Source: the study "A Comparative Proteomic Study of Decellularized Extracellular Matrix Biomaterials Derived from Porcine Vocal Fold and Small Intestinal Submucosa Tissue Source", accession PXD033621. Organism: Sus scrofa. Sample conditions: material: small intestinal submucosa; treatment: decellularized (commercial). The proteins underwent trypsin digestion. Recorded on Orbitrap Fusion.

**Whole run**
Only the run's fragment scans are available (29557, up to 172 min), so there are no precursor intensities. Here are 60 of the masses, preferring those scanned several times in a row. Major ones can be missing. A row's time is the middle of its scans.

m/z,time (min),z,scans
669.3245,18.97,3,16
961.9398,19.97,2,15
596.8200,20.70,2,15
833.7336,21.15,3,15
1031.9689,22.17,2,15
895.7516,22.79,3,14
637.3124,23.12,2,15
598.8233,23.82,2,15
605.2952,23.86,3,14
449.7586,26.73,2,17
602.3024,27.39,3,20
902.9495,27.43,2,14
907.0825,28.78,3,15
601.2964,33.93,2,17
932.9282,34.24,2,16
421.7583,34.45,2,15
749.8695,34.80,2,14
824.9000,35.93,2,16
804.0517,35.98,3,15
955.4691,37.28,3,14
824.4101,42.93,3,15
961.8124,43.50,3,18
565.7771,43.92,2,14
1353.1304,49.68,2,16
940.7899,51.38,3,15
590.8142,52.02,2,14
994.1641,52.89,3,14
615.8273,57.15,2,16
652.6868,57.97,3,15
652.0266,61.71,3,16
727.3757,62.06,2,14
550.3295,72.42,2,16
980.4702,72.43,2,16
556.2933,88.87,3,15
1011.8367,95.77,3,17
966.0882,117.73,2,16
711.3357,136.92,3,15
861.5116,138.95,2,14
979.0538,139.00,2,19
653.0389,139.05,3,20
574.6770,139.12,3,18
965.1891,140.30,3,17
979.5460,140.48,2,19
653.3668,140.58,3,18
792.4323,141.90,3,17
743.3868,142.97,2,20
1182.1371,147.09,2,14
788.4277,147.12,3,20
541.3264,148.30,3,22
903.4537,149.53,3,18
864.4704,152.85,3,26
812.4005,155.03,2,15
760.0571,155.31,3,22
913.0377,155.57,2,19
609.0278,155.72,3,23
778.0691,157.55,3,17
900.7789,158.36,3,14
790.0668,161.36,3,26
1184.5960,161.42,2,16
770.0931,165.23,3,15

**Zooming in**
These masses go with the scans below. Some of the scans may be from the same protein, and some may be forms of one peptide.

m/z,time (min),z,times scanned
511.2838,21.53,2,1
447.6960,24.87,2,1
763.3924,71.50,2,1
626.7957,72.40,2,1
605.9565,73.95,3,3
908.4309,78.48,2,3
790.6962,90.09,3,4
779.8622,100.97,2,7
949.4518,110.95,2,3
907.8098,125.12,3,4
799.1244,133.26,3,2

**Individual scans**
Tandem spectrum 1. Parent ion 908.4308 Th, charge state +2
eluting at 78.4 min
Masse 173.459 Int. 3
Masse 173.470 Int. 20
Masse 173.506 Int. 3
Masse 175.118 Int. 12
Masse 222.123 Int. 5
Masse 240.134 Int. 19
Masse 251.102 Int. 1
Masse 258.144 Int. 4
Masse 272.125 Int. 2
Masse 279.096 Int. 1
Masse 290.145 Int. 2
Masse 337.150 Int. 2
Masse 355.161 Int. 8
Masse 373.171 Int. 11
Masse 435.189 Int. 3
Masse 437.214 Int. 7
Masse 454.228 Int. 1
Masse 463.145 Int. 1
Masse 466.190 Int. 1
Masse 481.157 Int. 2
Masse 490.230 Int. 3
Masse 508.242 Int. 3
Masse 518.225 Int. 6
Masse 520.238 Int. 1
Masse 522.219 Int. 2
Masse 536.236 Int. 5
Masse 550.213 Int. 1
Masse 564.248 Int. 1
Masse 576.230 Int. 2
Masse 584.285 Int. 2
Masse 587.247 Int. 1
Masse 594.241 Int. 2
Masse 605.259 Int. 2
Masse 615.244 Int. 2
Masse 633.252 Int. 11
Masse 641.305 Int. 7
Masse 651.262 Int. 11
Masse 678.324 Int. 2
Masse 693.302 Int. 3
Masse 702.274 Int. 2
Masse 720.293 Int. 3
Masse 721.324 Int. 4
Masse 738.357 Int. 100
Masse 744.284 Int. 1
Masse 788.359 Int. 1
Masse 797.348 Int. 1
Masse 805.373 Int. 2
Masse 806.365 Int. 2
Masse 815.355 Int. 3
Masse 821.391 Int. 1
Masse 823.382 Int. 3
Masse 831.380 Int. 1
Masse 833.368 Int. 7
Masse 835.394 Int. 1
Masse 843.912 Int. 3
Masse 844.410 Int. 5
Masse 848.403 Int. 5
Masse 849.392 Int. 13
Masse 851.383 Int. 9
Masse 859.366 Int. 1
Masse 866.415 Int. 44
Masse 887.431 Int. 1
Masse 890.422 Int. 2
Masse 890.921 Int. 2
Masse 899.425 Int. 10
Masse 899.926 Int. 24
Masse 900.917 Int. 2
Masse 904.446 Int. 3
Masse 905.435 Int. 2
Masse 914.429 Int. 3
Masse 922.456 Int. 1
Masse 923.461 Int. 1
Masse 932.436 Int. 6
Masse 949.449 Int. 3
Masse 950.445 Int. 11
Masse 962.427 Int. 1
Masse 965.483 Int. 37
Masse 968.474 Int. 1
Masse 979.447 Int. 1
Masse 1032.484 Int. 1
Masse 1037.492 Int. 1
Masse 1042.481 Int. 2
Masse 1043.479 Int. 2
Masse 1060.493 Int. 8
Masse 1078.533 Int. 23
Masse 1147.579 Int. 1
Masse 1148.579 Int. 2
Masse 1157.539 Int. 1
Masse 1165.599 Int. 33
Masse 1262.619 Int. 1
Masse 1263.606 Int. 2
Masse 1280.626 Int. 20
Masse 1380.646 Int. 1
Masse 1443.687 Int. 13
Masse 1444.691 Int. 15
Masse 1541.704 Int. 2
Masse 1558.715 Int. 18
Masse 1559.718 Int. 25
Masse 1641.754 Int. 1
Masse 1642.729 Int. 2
ID: EKDYDSLVQPGFFDR, 99%
Interpreted peaks: y1 +R at 175.118, y2 +D at 290.145, y3 +F at 437.214, y4 +F at 584.285, y5 +G at 641.305, y6 +P at 738.357, y7 +Q at 866.415, y8 +V at 965.483, y10 +SL at 1165.599, y11 +D at 1280.626, y12 +Y at 1443.687, y13 +D at 1558.715, y14^2 +K at 843.912, b2 +EK at 258.144, b3 +D at 373.171, b4 +Y at 536.236, b5 +D at 651.262, b7 +SL at 851.383, b8 +V at 950.445, b14 at 1641.754, y6-17 at 721.324, y7-18 at 848.403, y7-17 at 849.392, y10-18 at 1147.579, y10-17 at 1148.579, y11-18 at 1262.619, y11-17 at 1263.606, y13-17 at 1541.704, y14-17^2 at 835.394, b2-18 at 240.134, b3-18 at 355.161, b4-18 at 518.225, b5-18 at 633.252, b7-18 at 833.368, b8-18 at 932.436, b9-18 at 1060.493, b10-18 at 1157.539, a4 at 508.242, a7 at 823.382, a8 at 922.456, parent-18^2 at 899.425, parent-17^2 at 899.926, int. DY-28 at 251.102, int. DY at 279.096, int. DYDS at 481.157, int. KDYD at 522.219, int. PGFFD at 564.248, y14^2 M+1 at 844.410, a8 M+1 at 923.461, y12 M+1 at 1444.691, y13 M+1 at 1559.718

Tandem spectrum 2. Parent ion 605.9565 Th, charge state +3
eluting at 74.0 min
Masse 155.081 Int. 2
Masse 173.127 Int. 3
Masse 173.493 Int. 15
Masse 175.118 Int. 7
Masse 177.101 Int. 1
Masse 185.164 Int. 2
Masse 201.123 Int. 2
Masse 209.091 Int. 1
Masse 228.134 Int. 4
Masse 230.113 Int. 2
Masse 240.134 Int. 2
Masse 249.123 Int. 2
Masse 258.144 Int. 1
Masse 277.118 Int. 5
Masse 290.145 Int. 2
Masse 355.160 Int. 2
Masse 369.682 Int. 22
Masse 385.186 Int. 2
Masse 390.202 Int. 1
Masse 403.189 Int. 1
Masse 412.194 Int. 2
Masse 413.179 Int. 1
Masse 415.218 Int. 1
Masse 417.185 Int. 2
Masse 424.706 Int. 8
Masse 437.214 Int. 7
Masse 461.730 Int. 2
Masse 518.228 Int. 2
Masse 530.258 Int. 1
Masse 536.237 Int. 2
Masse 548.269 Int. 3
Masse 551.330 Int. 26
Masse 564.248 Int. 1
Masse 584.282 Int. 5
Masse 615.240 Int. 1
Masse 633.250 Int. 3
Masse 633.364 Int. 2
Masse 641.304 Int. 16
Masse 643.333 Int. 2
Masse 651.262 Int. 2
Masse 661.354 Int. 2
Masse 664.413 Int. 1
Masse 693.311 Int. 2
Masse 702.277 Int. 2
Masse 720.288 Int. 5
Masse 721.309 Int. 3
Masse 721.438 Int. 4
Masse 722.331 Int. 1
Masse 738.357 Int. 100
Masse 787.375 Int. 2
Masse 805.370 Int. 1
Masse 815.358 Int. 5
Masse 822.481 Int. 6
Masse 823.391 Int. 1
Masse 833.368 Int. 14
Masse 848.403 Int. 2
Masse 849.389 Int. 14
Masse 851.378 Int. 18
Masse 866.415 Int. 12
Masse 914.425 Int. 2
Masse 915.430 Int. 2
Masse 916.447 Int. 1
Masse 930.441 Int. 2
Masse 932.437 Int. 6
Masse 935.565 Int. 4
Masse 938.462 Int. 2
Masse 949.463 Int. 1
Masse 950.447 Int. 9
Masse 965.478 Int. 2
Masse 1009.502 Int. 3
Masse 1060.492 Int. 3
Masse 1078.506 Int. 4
Same neutral mass as scan 1, in a different charge state, but 4 min earlier. Shared peaks include that scan's y1, y2, y3, y4, y5, y6, y7 and y8.
ID: EKDYDSLVQPGFFDR, 99%
Interpreted peaks: y1 +R at 175.118, y2 +D at 290.145, y3 +F at 437.214, y4 +F at 584.282, y5 +G at 641.304, y6 +P at 738.357, y6^2 at 369.682, y7 +Q at 866.415, y8 +V at 965.478, b2 +EK at 258.144, b4 +DY at 536.237, b5 +D at 651.262, b7 +SL at 851.378, b8 +V at 950.447, b9 +Q at 1078.506, y7-18 at 848.403, y7-17 at 849.389, y7-18^2 at 424.706, b2-18 at 240.134, b3-18 at 355.160, b4-18 at 518.228, b5-18 at 633.250, b6-18 at 720.288, b7-18 at 833.368, b7-18^2 at 417.185, b8-18 at 932.437, b9-18 at 1060.492, int. PG at 155.081, int. SL-28 at 173.127, int. SL at 201.123, int. VQ at 228.134, int. DSLV at 415.218, int. PGFFD at 564.248

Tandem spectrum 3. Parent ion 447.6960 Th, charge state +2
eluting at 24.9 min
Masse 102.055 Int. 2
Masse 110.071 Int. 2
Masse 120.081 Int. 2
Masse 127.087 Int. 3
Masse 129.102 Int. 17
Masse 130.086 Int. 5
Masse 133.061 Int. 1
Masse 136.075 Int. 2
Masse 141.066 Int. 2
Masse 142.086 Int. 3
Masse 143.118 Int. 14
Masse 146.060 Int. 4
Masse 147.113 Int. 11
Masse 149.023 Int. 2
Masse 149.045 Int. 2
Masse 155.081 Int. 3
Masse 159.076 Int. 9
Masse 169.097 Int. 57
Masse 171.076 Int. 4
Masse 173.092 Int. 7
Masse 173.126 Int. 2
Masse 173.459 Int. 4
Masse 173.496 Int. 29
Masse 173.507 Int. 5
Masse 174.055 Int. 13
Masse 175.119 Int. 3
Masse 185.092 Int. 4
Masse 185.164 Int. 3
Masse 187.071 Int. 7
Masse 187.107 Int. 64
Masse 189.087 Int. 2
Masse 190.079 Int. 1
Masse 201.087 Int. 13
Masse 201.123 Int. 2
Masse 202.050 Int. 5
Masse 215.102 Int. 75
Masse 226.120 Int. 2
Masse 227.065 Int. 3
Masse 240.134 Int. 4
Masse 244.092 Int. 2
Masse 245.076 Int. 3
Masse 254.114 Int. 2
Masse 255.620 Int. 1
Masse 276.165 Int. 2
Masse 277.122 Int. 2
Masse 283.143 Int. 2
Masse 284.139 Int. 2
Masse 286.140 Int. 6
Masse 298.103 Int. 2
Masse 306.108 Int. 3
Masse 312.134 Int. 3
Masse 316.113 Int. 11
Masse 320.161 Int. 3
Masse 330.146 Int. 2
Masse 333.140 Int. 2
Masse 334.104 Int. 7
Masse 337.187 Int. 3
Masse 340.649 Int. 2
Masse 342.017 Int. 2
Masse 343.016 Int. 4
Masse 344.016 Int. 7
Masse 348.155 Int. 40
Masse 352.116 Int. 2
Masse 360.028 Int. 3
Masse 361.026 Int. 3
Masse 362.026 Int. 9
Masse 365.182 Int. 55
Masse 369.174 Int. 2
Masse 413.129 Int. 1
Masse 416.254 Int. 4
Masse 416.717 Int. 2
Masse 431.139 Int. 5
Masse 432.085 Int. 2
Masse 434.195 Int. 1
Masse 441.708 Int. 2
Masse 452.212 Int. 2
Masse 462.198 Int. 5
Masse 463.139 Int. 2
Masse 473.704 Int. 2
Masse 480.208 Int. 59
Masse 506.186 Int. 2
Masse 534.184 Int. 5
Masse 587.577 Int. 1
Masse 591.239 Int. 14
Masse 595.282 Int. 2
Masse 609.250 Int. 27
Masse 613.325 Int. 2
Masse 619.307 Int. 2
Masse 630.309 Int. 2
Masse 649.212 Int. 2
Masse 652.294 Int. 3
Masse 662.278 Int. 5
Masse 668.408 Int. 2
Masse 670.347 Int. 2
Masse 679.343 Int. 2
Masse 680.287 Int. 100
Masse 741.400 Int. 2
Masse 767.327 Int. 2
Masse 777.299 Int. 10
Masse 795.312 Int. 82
ID: VDAEDW(diox)K, 90%
Interpreted peaks: y1 +K at 147.113, y2 +W(diox) at 365.182, y3 +D at 480.208, y4 +E at 609.250, y5 +A at 680.287, y5^2 at 340.649, y6 +D at 795.312, b2 +VD at 215.102, b3 +A at 286.140, y1-18 at 129.102, y1-17 at 130.086, y2-17 at 348.155, y3-18 at 462.198, y4-18 at 591.239, y5-18 at 662.278, y6-18 at 777.299, a2 at 187.107, int. DA-28 at 159.076, int. AE-28 at 173.092, int. DA at 187.071, int. AE at 201.087, int. ED-18 at 227.065, int. ED at 245.076, int. DAE-18 at 298.103, int. DW(diox)-28 at 306.108, int. DAE at 316.113, int. DW(diox) at 334.104, int. DAED at 431.139, int. AEDW(diox) at 534.184, imm. E at 102.055

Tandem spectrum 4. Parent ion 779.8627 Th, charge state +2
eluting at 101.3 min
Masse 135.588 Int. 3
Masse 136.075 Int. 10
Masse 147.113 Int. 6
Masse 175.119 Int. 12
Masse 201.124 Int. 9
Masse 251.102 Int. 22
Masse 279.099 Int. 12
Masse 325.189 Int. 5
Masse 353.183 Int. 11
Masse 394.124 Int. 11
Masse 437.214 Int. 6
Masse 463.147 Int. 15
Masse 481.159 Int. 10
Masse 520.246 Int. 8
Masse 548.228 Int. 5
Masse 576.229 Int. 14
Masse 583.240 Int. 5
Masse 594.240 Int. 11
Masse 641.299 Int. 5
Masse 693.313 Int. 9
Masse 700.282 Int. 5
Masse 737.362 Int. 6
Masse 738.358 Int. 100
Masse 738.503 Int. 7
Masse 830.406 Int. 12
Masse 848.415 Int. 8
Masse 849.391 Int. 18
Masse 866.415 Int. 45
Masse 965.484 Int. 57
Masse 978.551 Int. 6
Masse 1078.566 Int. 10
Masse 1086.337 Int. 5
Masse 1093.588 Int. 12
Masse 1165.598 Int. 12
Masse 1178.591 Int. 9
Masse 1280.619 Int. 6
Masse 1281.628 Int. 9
Against scan 1, this peptide measures about 257.14 Da lighter. Shared peaks include scan 1's y1, y3, y5, y6, y7, y8, y10 and y11. Shifted by that mass: that scan's b4 to 279.099 (b2 here), b5 to 394.124 (b3 here), b7 to 594.240 (b5 here), b8 to 693.313 (b6 here).
ID: DYDSLVQPGFFDR, 99%
Interpreted peaks: y1 +R at 175.119, y3 +FD at 437.214, y5 +GF at 641.299, y6 +P at 738.358, y7 +Q at 866.415, y8 +V at 965.484, y9 +L at 1078.566, y10 +S at 1165.598, y11 +D at 1280.619, b2 +DY at 279.099, b3 +D at 394.124, b4 +S at 481.159, b5 +L at 594.240, b6 +V at 693.313, y7-17 at 849.391, b4-18 at 463.147, b5-18 at 576.229, a2 at 251.102, int. SL at 201.124, int. VQP at 325.189, imm. Y at 136.075, y11 M+1 at 1281.628

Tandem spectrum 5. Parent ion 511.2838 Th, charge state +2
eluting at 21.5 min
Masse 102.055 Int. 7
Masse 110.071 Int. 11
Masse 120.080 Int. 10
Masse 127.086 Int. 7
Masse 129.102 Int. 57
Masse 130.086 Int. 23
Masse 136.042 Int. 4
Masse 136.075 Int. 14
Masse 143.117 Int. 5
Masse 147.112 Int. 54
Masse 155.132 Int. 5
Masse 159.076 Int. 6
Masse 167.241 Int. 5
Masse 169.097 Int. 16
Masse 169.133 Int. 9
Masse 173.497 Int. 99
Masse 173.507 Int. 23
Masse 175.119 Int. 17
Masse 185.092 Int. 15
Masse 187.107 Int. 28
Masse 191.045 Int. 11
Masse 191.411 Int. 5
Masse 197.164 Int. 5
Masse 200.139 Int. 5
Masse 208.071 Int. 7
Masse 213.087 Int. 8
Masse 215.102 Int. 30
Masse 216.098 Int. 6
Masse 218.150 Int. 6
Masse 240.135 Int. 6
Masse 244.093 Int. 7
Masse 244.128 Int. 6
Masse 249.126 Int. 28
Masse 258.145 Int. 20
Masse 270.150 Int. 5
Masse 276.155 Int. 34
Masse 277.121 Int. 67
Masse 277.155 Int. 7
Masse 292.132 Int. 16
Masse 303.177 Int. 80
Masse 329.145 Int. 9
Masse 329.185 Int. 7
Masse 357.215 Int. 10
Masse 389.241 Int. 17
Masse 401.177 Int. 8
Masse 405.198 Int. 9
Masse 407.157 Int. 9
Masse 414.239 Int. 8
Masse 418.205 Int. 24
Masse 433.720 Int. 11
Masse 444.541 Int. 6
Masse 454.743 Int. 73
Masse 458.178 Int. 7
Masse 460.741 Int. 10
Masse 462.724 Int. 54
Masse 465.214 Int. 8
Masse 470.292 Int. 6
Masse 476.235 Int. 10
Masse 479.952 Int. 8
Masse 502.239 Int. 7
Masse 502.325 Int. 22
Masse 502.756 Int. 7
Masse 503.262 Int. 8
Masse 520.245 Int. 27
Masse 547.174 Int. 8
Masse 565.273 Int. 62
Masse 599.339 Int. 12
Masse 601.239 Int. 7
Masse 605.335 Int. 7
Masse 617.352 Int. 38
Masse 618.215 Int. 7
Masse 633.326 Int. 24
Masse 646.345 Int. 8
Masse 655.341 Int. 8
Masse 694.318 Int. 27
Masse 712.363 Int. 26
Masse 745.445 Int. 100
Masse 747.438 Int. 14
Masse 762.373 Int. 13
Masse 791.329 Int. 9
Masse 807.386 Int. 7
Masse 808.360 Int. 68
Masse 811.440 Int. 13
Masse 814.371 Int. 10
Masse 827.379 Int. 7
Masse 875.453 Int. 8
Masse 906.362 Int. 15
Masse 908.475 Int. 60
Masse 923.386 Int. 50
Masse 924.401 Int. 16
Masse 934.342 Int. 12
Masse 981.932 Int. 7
ID: IM(diox)KDILEK, 90%
Interpreted peaks: y1 +K at 147.112, y2 +E at 276.155, y3 +L at 389.241, y4 +I at 502.325, y5 +D at 617.352, y6 +K at 745.445, y7 +M(diox) at 908.475, y7^2 at 454.743, b2 +IM(diox) at 277.121, b4 +KD at 520.245, b5 +I at 633.326, b7 +LE at 875.453, y1-18 at 129.102, y1-17 at 130.086, y2-18 at 258.145, y5-18 at 599.339, b4-18 at 502.239, a2 at 249.126, a5 at 605.335, int. KDI at 357.215, int. M(diox)KD at 407.157, imm. E at 102.055

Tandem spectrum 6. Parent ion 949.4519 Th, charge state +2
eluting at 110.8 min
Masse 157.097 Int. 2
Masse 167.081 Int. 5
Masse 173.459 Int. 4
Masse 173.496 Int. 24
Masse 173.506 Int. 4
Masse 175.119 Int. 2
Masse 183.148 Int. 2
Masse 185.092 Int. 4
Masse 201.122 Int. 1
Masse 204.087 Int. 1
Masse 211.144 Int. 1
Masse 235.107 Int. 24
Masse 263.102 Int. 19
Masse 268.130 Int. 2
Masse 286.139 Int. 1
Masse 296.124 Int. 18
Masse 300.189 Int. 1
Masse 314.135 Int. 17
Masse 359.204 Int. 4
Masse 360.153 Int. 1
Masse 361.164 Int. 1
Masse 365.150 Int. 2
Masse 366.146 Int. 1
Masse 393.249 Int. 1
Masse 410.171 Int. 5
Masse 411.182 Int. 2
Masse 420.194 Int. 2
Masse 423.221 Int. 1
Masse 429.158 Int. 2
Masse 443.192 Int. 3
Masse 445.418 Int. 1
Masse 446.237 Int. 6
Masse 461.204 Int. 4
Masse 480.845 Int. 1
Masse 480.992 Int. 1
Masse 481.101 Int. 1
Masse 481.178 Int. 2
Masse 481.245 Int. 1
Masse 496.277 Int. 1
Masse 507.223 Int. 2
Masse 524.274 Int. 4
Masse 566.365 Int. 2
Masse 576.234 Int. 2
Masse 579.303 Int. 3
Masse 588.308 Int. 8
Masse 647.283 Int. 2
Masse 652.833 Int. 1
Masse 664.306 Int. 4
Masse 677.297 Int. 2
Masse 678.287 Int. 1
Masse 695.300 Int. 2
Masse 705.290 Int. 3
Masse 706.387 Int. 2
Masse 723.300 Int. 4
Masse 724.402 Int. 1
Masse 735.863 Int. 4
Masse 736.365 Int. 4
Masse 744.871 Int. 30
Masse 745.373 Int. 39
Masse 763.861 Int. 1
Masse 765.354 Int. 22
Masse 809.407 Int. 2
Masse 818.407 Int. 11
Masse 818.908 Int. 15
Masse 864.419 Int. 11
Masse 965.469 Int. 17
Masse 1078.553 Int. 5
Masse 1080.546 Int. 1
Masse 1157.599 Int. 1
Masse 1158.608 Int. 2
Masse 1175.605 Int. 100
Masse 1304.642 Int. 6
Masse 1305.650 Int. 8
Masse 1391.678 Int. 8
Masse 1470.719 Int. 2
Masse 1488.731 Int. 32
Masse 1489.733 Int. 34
ID: DFFPSEPLTVTW(diox)SPSR, 90%
Interpreted peaks: y1 +R at 175.119, y3 +PS at 359.204, y4 +S at 446.237, y5 +W(diox) at 664.306, y6 +T at 765.354, y7 +V at 864.419, y8 +T at 965.469, y9 +L at 1078.553, y10 +P at 1175.605, y10^2 at 588.308, y11 +E at 1304.642, y11^2 at 652.833, y12 +S at 1391.678, y13 +P at 1488.731, y13^2 at 744.871, y14^2 +F at 818.407, b2 +DF at 263.102, b3 +F at 410.171, b4 +P at 507.223, b6 +SE at 723.300, y5-17 at 647.283, y10-18 at 1157.599, y10-18^2 at 579.303, y13-18 at 1470.719, y13-18^2 at 735.863, y13-17^2 at 736.365, y14-18^2 at 809.407, b6-18 at 705.290, a2 at 235.107, a6 at 695.300, int. PS-28 at 157.097, int. PS-18 at 167.081, int. PL-28 at 183.148, int. PS at 185.092, int. TV at 201.122, int. PL at 211.144, int. PSE-18 at 296.124, int. PSE at 314.135, int. FPSE at 461.204, int. PSEPL at 524.274, y13^2 M+1 at 745.373, y14^2 M+1 at 818.908, y11 M+1 at 1305.650, y13 M+1 at 1489.733

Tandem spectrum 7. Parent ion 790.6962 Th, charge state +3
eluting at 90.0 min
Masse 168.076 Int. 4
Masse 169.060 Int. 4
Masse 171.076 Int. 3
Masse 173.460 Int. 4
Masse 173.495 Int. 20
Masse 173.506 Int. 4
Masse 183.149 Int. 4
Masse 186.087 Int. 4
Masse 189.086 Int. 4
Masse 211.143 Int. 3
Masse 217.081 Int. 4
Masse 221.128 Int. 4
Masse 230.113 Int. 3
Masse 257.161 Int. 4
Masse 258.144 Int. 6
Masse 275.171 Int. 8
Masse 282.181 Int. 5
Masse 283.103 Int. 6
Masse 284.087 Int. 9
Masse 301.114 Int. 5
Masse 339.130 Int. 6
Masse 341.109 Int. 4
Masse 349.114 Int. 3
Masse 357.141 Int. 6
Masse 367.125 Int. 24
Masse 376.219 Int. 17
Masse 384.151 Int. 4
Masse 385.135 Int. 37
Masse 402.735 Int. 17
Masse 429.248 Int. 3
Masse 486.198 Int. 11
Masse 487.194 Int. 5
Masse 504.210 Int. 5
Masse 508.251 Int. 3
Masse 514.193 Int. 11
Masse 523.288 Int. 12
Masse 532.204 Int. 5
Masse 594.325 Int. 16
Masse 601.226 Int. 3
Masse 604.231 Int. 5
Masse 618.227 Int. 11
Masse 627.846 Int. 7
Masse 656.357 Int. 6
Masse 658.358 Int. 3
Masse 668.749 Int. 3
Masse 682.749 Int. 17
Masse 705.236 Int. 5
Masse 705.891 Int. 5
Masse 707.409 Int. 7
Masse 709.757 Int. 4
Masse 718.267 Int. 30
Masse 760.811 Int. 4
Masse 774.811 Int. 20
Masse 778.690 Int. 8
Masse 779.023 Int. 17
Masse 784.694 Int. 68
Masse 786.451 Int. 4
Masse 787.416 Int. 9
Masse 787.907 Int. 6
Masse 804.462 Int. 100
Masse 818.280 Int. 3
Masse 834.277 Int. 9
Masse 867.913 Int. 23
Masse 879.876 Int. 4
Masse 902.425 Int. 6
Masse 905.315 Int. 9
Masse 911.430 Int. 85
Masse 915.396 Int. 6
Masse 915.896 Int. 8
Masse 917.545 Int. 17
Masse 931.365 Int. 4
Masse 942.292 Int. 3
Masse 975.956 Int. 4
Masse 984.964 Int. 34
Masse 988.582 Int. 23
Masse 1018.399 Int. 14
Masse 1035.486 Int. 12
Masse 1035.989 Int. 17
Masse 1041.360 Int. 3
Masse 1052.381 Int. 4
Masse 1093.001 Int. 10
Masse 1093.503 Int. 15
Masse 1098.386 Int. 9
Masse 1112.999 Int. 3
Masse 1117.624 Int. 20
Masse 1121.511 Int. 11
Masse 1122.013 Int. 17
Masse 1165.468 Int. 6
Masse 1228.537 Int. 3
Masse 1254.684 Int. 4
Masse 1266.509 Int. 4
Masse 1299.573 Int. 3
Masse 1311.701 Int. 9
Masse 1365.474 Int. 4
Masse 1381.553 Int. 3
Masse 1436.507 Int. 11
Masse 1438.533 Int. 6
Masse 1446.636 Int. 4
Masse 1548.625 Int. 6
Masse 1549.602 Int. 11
ID: QGDTFSC(cm)M(diox)VGHEALPLAFTQK, 90%
Interpreted peaks: y2 +QK at 275.171, y3 +T at 376.219, y4 +F at 523.288, y5 +A at 594.325, y6 +L at 707.409, y7 +P at 804.462, y7^2 at 402.735, y8 +L at 917.545, y9 +A at 988.582, y10 +E at 1117.624, y11 +H at 1254.684, y11^2 at 627.846, y12 +G at 1311.701, y12^2 at 656.357, y13^2 +V at 705.891, y15^2 +C(cm)M(diox) at 867.913, y16^2 +S at 911.430, y17^2 +F at 984.964, y18^2 +T at 1035.486, y19^2 +D at 1093.001, y20^2 +G at 1121.511, b2 +QG at 186.087, b3 +D at 301.114, y2-18 at 257.161, y2-17 at 258.144, y7-18 at 786.451, y16-18^2 at 902.425, y17-18^2 at 975.956, y20-17^2 at 1112.999, b2-18 at 168.076, b2-17 at 169.060, b3-18 at 283.103, b3-17 at 284.087, b4-18 at 384.151, b4-17 at 385.135, b5-17 at 532.204, b8-18 at 942.292, b9-18 at 1041.360, b10-18 at 1098.386, b11-18^2 at 618.227, b12-17 at 1365.474, b12-18^2 at 682.749, b13-17 at 1436.507, b13-18^2 at 718.267, b14-17 at 1549.602, b14-18^2 at 774.811, b16-18^2 at 879.876, b17-18^2 at 915.396, b17-17^2 at 915.896, parent-18^3 at 784.694, int. LP-28 at 183.149, int. DT-28 at 189.086, int. LP at 211.143, int. DT at 217.081, int. TQ at 230.113, int. ALP at 282.181, int. PLAF at 429.248, int. PLAFTQ at 658.358, y18^2 M+1 at 1035.989, y19^2 M+1 at 1093.503, y20^2 M+1 at 1122.013

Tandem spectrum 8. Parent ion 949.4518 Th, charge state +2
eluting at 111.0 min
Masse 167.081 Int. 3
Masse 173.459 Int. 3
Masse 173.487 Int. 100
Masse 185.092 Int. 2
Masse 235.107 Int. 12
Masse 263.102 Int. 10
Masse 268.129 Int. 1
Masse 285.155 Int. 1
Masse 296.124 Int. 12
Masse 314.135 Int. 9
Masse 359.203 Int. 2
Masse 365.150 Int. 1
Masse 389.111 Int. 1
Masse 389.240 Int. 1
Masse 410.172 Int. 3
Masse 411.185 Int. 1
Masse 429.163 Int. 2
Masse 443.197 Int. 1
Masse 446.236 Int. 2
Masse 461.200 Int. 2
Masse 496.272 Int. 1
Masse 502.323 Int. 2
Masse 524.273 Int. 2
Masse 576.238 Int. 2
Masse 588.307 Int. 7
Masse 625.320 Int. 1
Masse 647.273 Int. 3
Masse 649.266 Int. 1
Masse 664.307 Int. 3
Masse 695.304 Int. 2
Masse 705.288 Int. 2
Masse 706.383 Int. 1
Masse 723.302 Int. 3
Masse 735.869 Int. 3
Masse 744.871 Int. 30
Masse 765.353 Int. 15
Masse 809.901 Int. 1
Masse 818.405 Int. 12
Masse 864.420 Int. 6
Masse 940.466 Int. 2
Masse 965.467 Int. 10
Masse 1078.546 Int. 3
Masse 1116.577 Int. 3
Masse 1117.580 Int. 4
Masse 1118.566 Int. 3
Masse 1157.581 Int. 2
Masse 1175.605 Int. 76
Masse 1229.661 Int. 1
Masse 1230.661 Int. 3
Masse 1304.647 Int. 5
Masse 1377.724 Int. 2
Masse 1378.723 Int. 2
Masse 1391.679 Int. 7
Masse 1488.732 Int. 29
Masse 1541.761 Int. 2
Same precursor as scan 6 and at about the same time. Recurring here: that scan's y9, y10, y10^2, y11, y12, y13, y13^2 and y14^2.
ID: DFFPSEPLTVTW(diox)SPSR, 90%
Interpreted peaks: y3 +PSR at 359.203, y4 +S at 446.236, y5 +W(diox) at 664.307, y6 +T at 765.353, y7 +V at 864.420, y8 +T at 965.467, y9 +L at 1078.546, y10 +P at 1175.605, y10^2 at 588.307, y11 +E at 1304.647, y12 +S at 1391.679, y13 +P at 1488.732, y13^2 at 744.871, y14^2 +F at 818.405, b2 +DF at 263.102, b3 +F at 410.172, b6 +PSE at 723.302, y5-17 at 647.273, y13-18^2 at 735.869, b5-18 at 576.238, b6-18 at 705.288, a2 at 235.107, a6 at 695.304, int. PS-18 at 167.081, int. PS at 185.092, int. PSE-18 at 296.124, int. PSE at 314.135, int. PSEP at 411.185, int. FPSE at 461.200, int. PSEPL at 524.273, int. PSEPLT at 625.320

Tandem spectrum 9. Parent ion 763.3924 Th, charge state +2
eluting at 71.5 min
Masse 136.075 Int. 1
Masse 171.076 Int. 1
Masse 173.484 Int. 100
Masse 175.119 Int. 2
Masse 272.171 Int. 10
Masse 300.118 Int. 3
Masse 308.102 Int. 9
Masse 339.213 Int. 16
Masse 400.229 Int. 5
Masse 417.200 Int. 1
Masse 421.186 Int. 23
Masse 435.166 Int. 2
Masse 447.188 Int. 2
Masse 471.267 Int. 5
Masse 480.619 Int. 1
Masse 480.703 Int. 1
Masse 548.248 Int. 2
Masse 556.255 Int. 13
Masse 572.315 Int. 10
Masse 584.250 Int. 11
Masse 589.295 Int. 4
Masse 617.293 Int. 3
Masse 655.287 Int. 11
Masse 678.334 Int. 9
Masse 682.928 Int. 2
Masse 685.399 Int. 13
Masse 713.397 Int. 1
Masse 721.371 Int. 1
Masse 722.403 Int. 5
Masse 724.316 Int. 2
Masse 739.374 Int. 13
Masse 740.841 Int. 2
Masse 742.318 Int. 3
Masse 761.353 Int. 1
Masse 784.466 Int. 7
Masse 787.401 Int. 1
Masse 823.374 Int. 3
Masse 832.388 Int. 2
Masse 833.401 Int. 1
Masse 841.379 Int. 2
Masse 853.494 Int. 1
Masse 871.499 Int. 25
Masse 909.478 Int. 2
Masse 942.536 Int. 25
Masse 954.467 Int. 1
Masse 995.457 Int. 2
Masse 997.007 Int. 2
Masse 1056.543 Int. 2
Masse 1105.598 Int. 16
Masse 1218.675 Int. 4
ID: VEMVLLVSMAYDR, 90%
Interpreted peaks: y1 +R at 175.119, y5 at 655.287, y6 +S at 742.318, y7 +V at 841.379, y8 +L at 954.467, b5 at 572.315, b6 +L at 685.399, b7 +V at 784.466, b8 +S at 871.499, y6-18 at 724.316, y7-18 at 823.374, b8-18 at 853.494, imm. Y at 136.075

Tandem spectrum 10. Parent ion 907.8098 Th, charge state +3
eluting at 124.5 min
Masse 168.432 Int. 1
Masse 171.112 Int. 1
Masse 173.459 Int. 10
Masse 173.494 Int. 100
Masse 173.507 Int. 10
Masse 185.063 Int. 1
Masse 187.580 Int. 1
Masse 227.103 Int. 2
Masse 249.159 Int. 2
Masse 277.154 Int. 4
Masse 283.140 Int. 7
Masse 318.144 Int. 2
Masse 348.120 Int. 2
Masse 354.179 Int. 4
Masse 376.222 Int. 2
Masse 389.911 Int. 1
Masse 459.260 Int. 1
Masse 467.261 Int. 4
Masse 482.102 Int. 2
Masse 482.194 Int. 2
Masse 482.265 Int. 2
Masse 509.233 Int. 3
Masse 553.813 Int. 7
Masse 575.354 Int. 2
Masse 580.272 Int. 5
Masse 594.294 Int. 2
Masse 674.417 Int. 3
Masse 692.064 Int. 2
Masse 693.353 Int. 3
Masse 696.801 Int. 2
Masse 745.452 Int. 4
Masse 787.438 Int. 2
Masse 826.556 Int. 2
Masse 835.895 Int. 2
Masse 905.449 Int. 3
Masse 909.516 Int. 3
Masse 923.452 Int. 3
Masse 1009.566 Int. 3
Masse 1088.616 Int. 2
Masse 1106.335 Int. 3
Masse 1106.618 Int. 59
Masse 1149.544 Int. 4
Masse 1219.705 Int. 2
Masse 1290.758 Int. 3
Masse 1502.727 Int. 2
ID: YLVW(diox)ESLPEPGQAIPTYAVTSVLR, 90%
Interpreted peaks: y5 at 575.354, y6 +V at 674.417, y7 +A at 745.452, y9 +TY at 1009.566, y10 +P at 1106.618, y10^2 at 553.813, y11 +I at 1219.705, y12 +A at 1290.758, b2 +YL at 277.154, b3 +V at 376.222, b4 +W(diox) at 594.294, b7 +ESL at 923.452, b9 +PE at 1149.544, b13 at 1502.727, y10-18 at 1088.616, b7-18 at 905.449, a2 at 249.159, int. PGQ at 283.140, int. PGQA at 354.179, int. PGQAI at 467.261, int. PEPGQ at 509.233, int. PEPGQA at 580.272

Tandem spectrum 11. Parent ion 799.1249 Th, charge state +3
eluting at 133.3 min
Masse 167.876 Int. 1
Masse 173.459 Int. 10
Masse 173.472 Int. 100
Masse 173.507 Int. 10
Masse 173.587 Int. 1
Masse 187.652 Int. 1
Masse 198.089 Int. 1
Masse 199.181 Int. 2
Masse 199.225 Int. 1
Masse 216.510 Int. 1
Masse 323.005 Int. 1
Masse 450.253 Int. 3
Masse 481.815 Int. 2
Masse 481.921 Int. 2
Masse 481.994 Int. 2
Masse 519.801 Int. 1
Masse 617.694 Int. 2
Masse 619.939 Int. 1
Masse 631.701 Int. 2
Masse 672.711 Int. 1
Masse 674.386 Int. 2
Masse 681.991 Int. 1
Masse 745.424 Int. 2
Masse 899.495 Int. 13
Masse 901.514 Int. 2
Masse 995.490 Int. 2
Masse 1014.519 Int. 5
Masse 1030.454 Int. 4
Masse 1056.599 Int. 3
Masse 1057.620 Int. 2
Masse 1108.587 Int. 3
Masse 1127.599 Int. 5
ID: LYGIQGIPTLIVLDPQGEVITR, 90%
Interpreted peaks: y6 at 674.386, y8 +PQ at 899.495, y8^2 at 450.253, y9 +D at 1014.519, y10 +L at 1127.599, b7 at 745.424, b10 +PTL at 1056.599

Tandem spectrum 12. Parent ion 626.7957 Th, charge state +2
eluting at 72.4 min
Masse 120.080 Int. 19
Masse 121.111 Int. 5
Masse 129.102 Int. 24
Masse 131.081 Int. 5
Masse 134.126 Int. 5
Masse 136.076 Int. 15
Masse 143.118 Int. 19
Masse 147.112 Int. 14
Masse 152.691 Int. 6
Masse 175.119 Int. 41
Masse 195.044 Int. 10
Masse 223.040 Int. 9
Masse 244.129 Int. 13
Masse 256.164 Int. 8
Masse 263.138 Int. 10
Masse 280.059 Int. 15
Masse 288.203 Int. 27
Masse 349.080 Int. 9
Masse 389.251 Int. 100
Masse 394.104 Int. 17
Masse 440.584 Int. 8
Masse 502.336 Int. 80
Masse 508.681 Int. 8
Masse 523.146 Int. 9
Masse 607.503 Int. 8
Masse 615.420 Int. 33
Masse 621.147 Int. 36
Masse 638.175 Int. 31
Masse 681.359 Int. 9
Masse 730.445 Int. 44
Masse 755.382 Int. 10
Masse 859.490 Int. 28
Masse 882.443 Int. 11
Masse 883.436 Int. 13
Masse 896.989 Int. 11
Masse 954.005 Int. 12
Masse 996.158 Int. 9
ID: C(triox)AGNEDIITLR, 85%
Interpreted peaks: y1 +R at 175.119, y2 +L at 288.203, y3 +T at 389.251, y4 +I at 502.336, y5 +I at 615.420, y6 +D at 730.445, y7 +E at 859.490, b2 +C(triox)A at 223.040, b3 +G at 280.059, b4 +N at 394.104, b5 +E at 523.146, b6 +D at 638.175, b6-17 at 621.147, a2 at 195.044

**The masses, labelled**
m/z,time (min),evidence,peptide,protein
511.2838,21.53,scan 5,IM(diox)KDILEK,HSP90AA1
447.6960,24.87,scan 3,VDAEDW(diox)K,IgM (A0A480QMR6)
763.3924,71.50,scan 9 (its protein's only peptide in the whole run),VEMVLLVSMAYDR,Olfactory receptor (A0A8D0RAY1) (rests on one peptide)
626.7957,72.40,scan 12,C(triox)AGNEDIITLR,PCNA
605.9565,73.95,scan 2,EKDYDSLVQPGFFDR,Collagen alpha-2(VI) chain (A0A480W6C8)
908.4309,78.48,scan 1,EKDYDSLVQPGFFDR,Collagen alpha-2(VI) chain (A0A480W6C8)
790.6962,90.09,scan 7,QGDTFSC(cm)M(diox)VGHEALPLAFTQK,IgM (A0A480QMR6)
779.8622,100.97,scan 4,DYDSLVQPGFFDR,Collagen alpha-2(VI) chain (A0A480W6C8)
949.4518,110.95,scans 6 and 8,DFFPSEPLTVTW(diox)SPSR,IgM (A0A480QMR6)
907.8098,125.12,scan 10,YLVW(diox)ESLPEPGQAIPTYAVTSVLR,IgM (A0A480QMR6)
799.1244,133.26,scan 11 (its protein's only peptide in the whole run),LYGIQGIPTLIVLDPQGEVITR,NXN (rests on one peptide)

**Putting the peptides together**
- Scans 1, 2 and 4: 2 peptides of Collagen alpha-2(VI) chain (A0A480W6C8). These scans cover residues 1007-1021 of its 1027 residues.
- Scans 3, 6, 7, 8 and 10: 4 peptides of IgM (A0A480QMR6). These scans cover residues 69-84 and 304-355 of its 381 residues.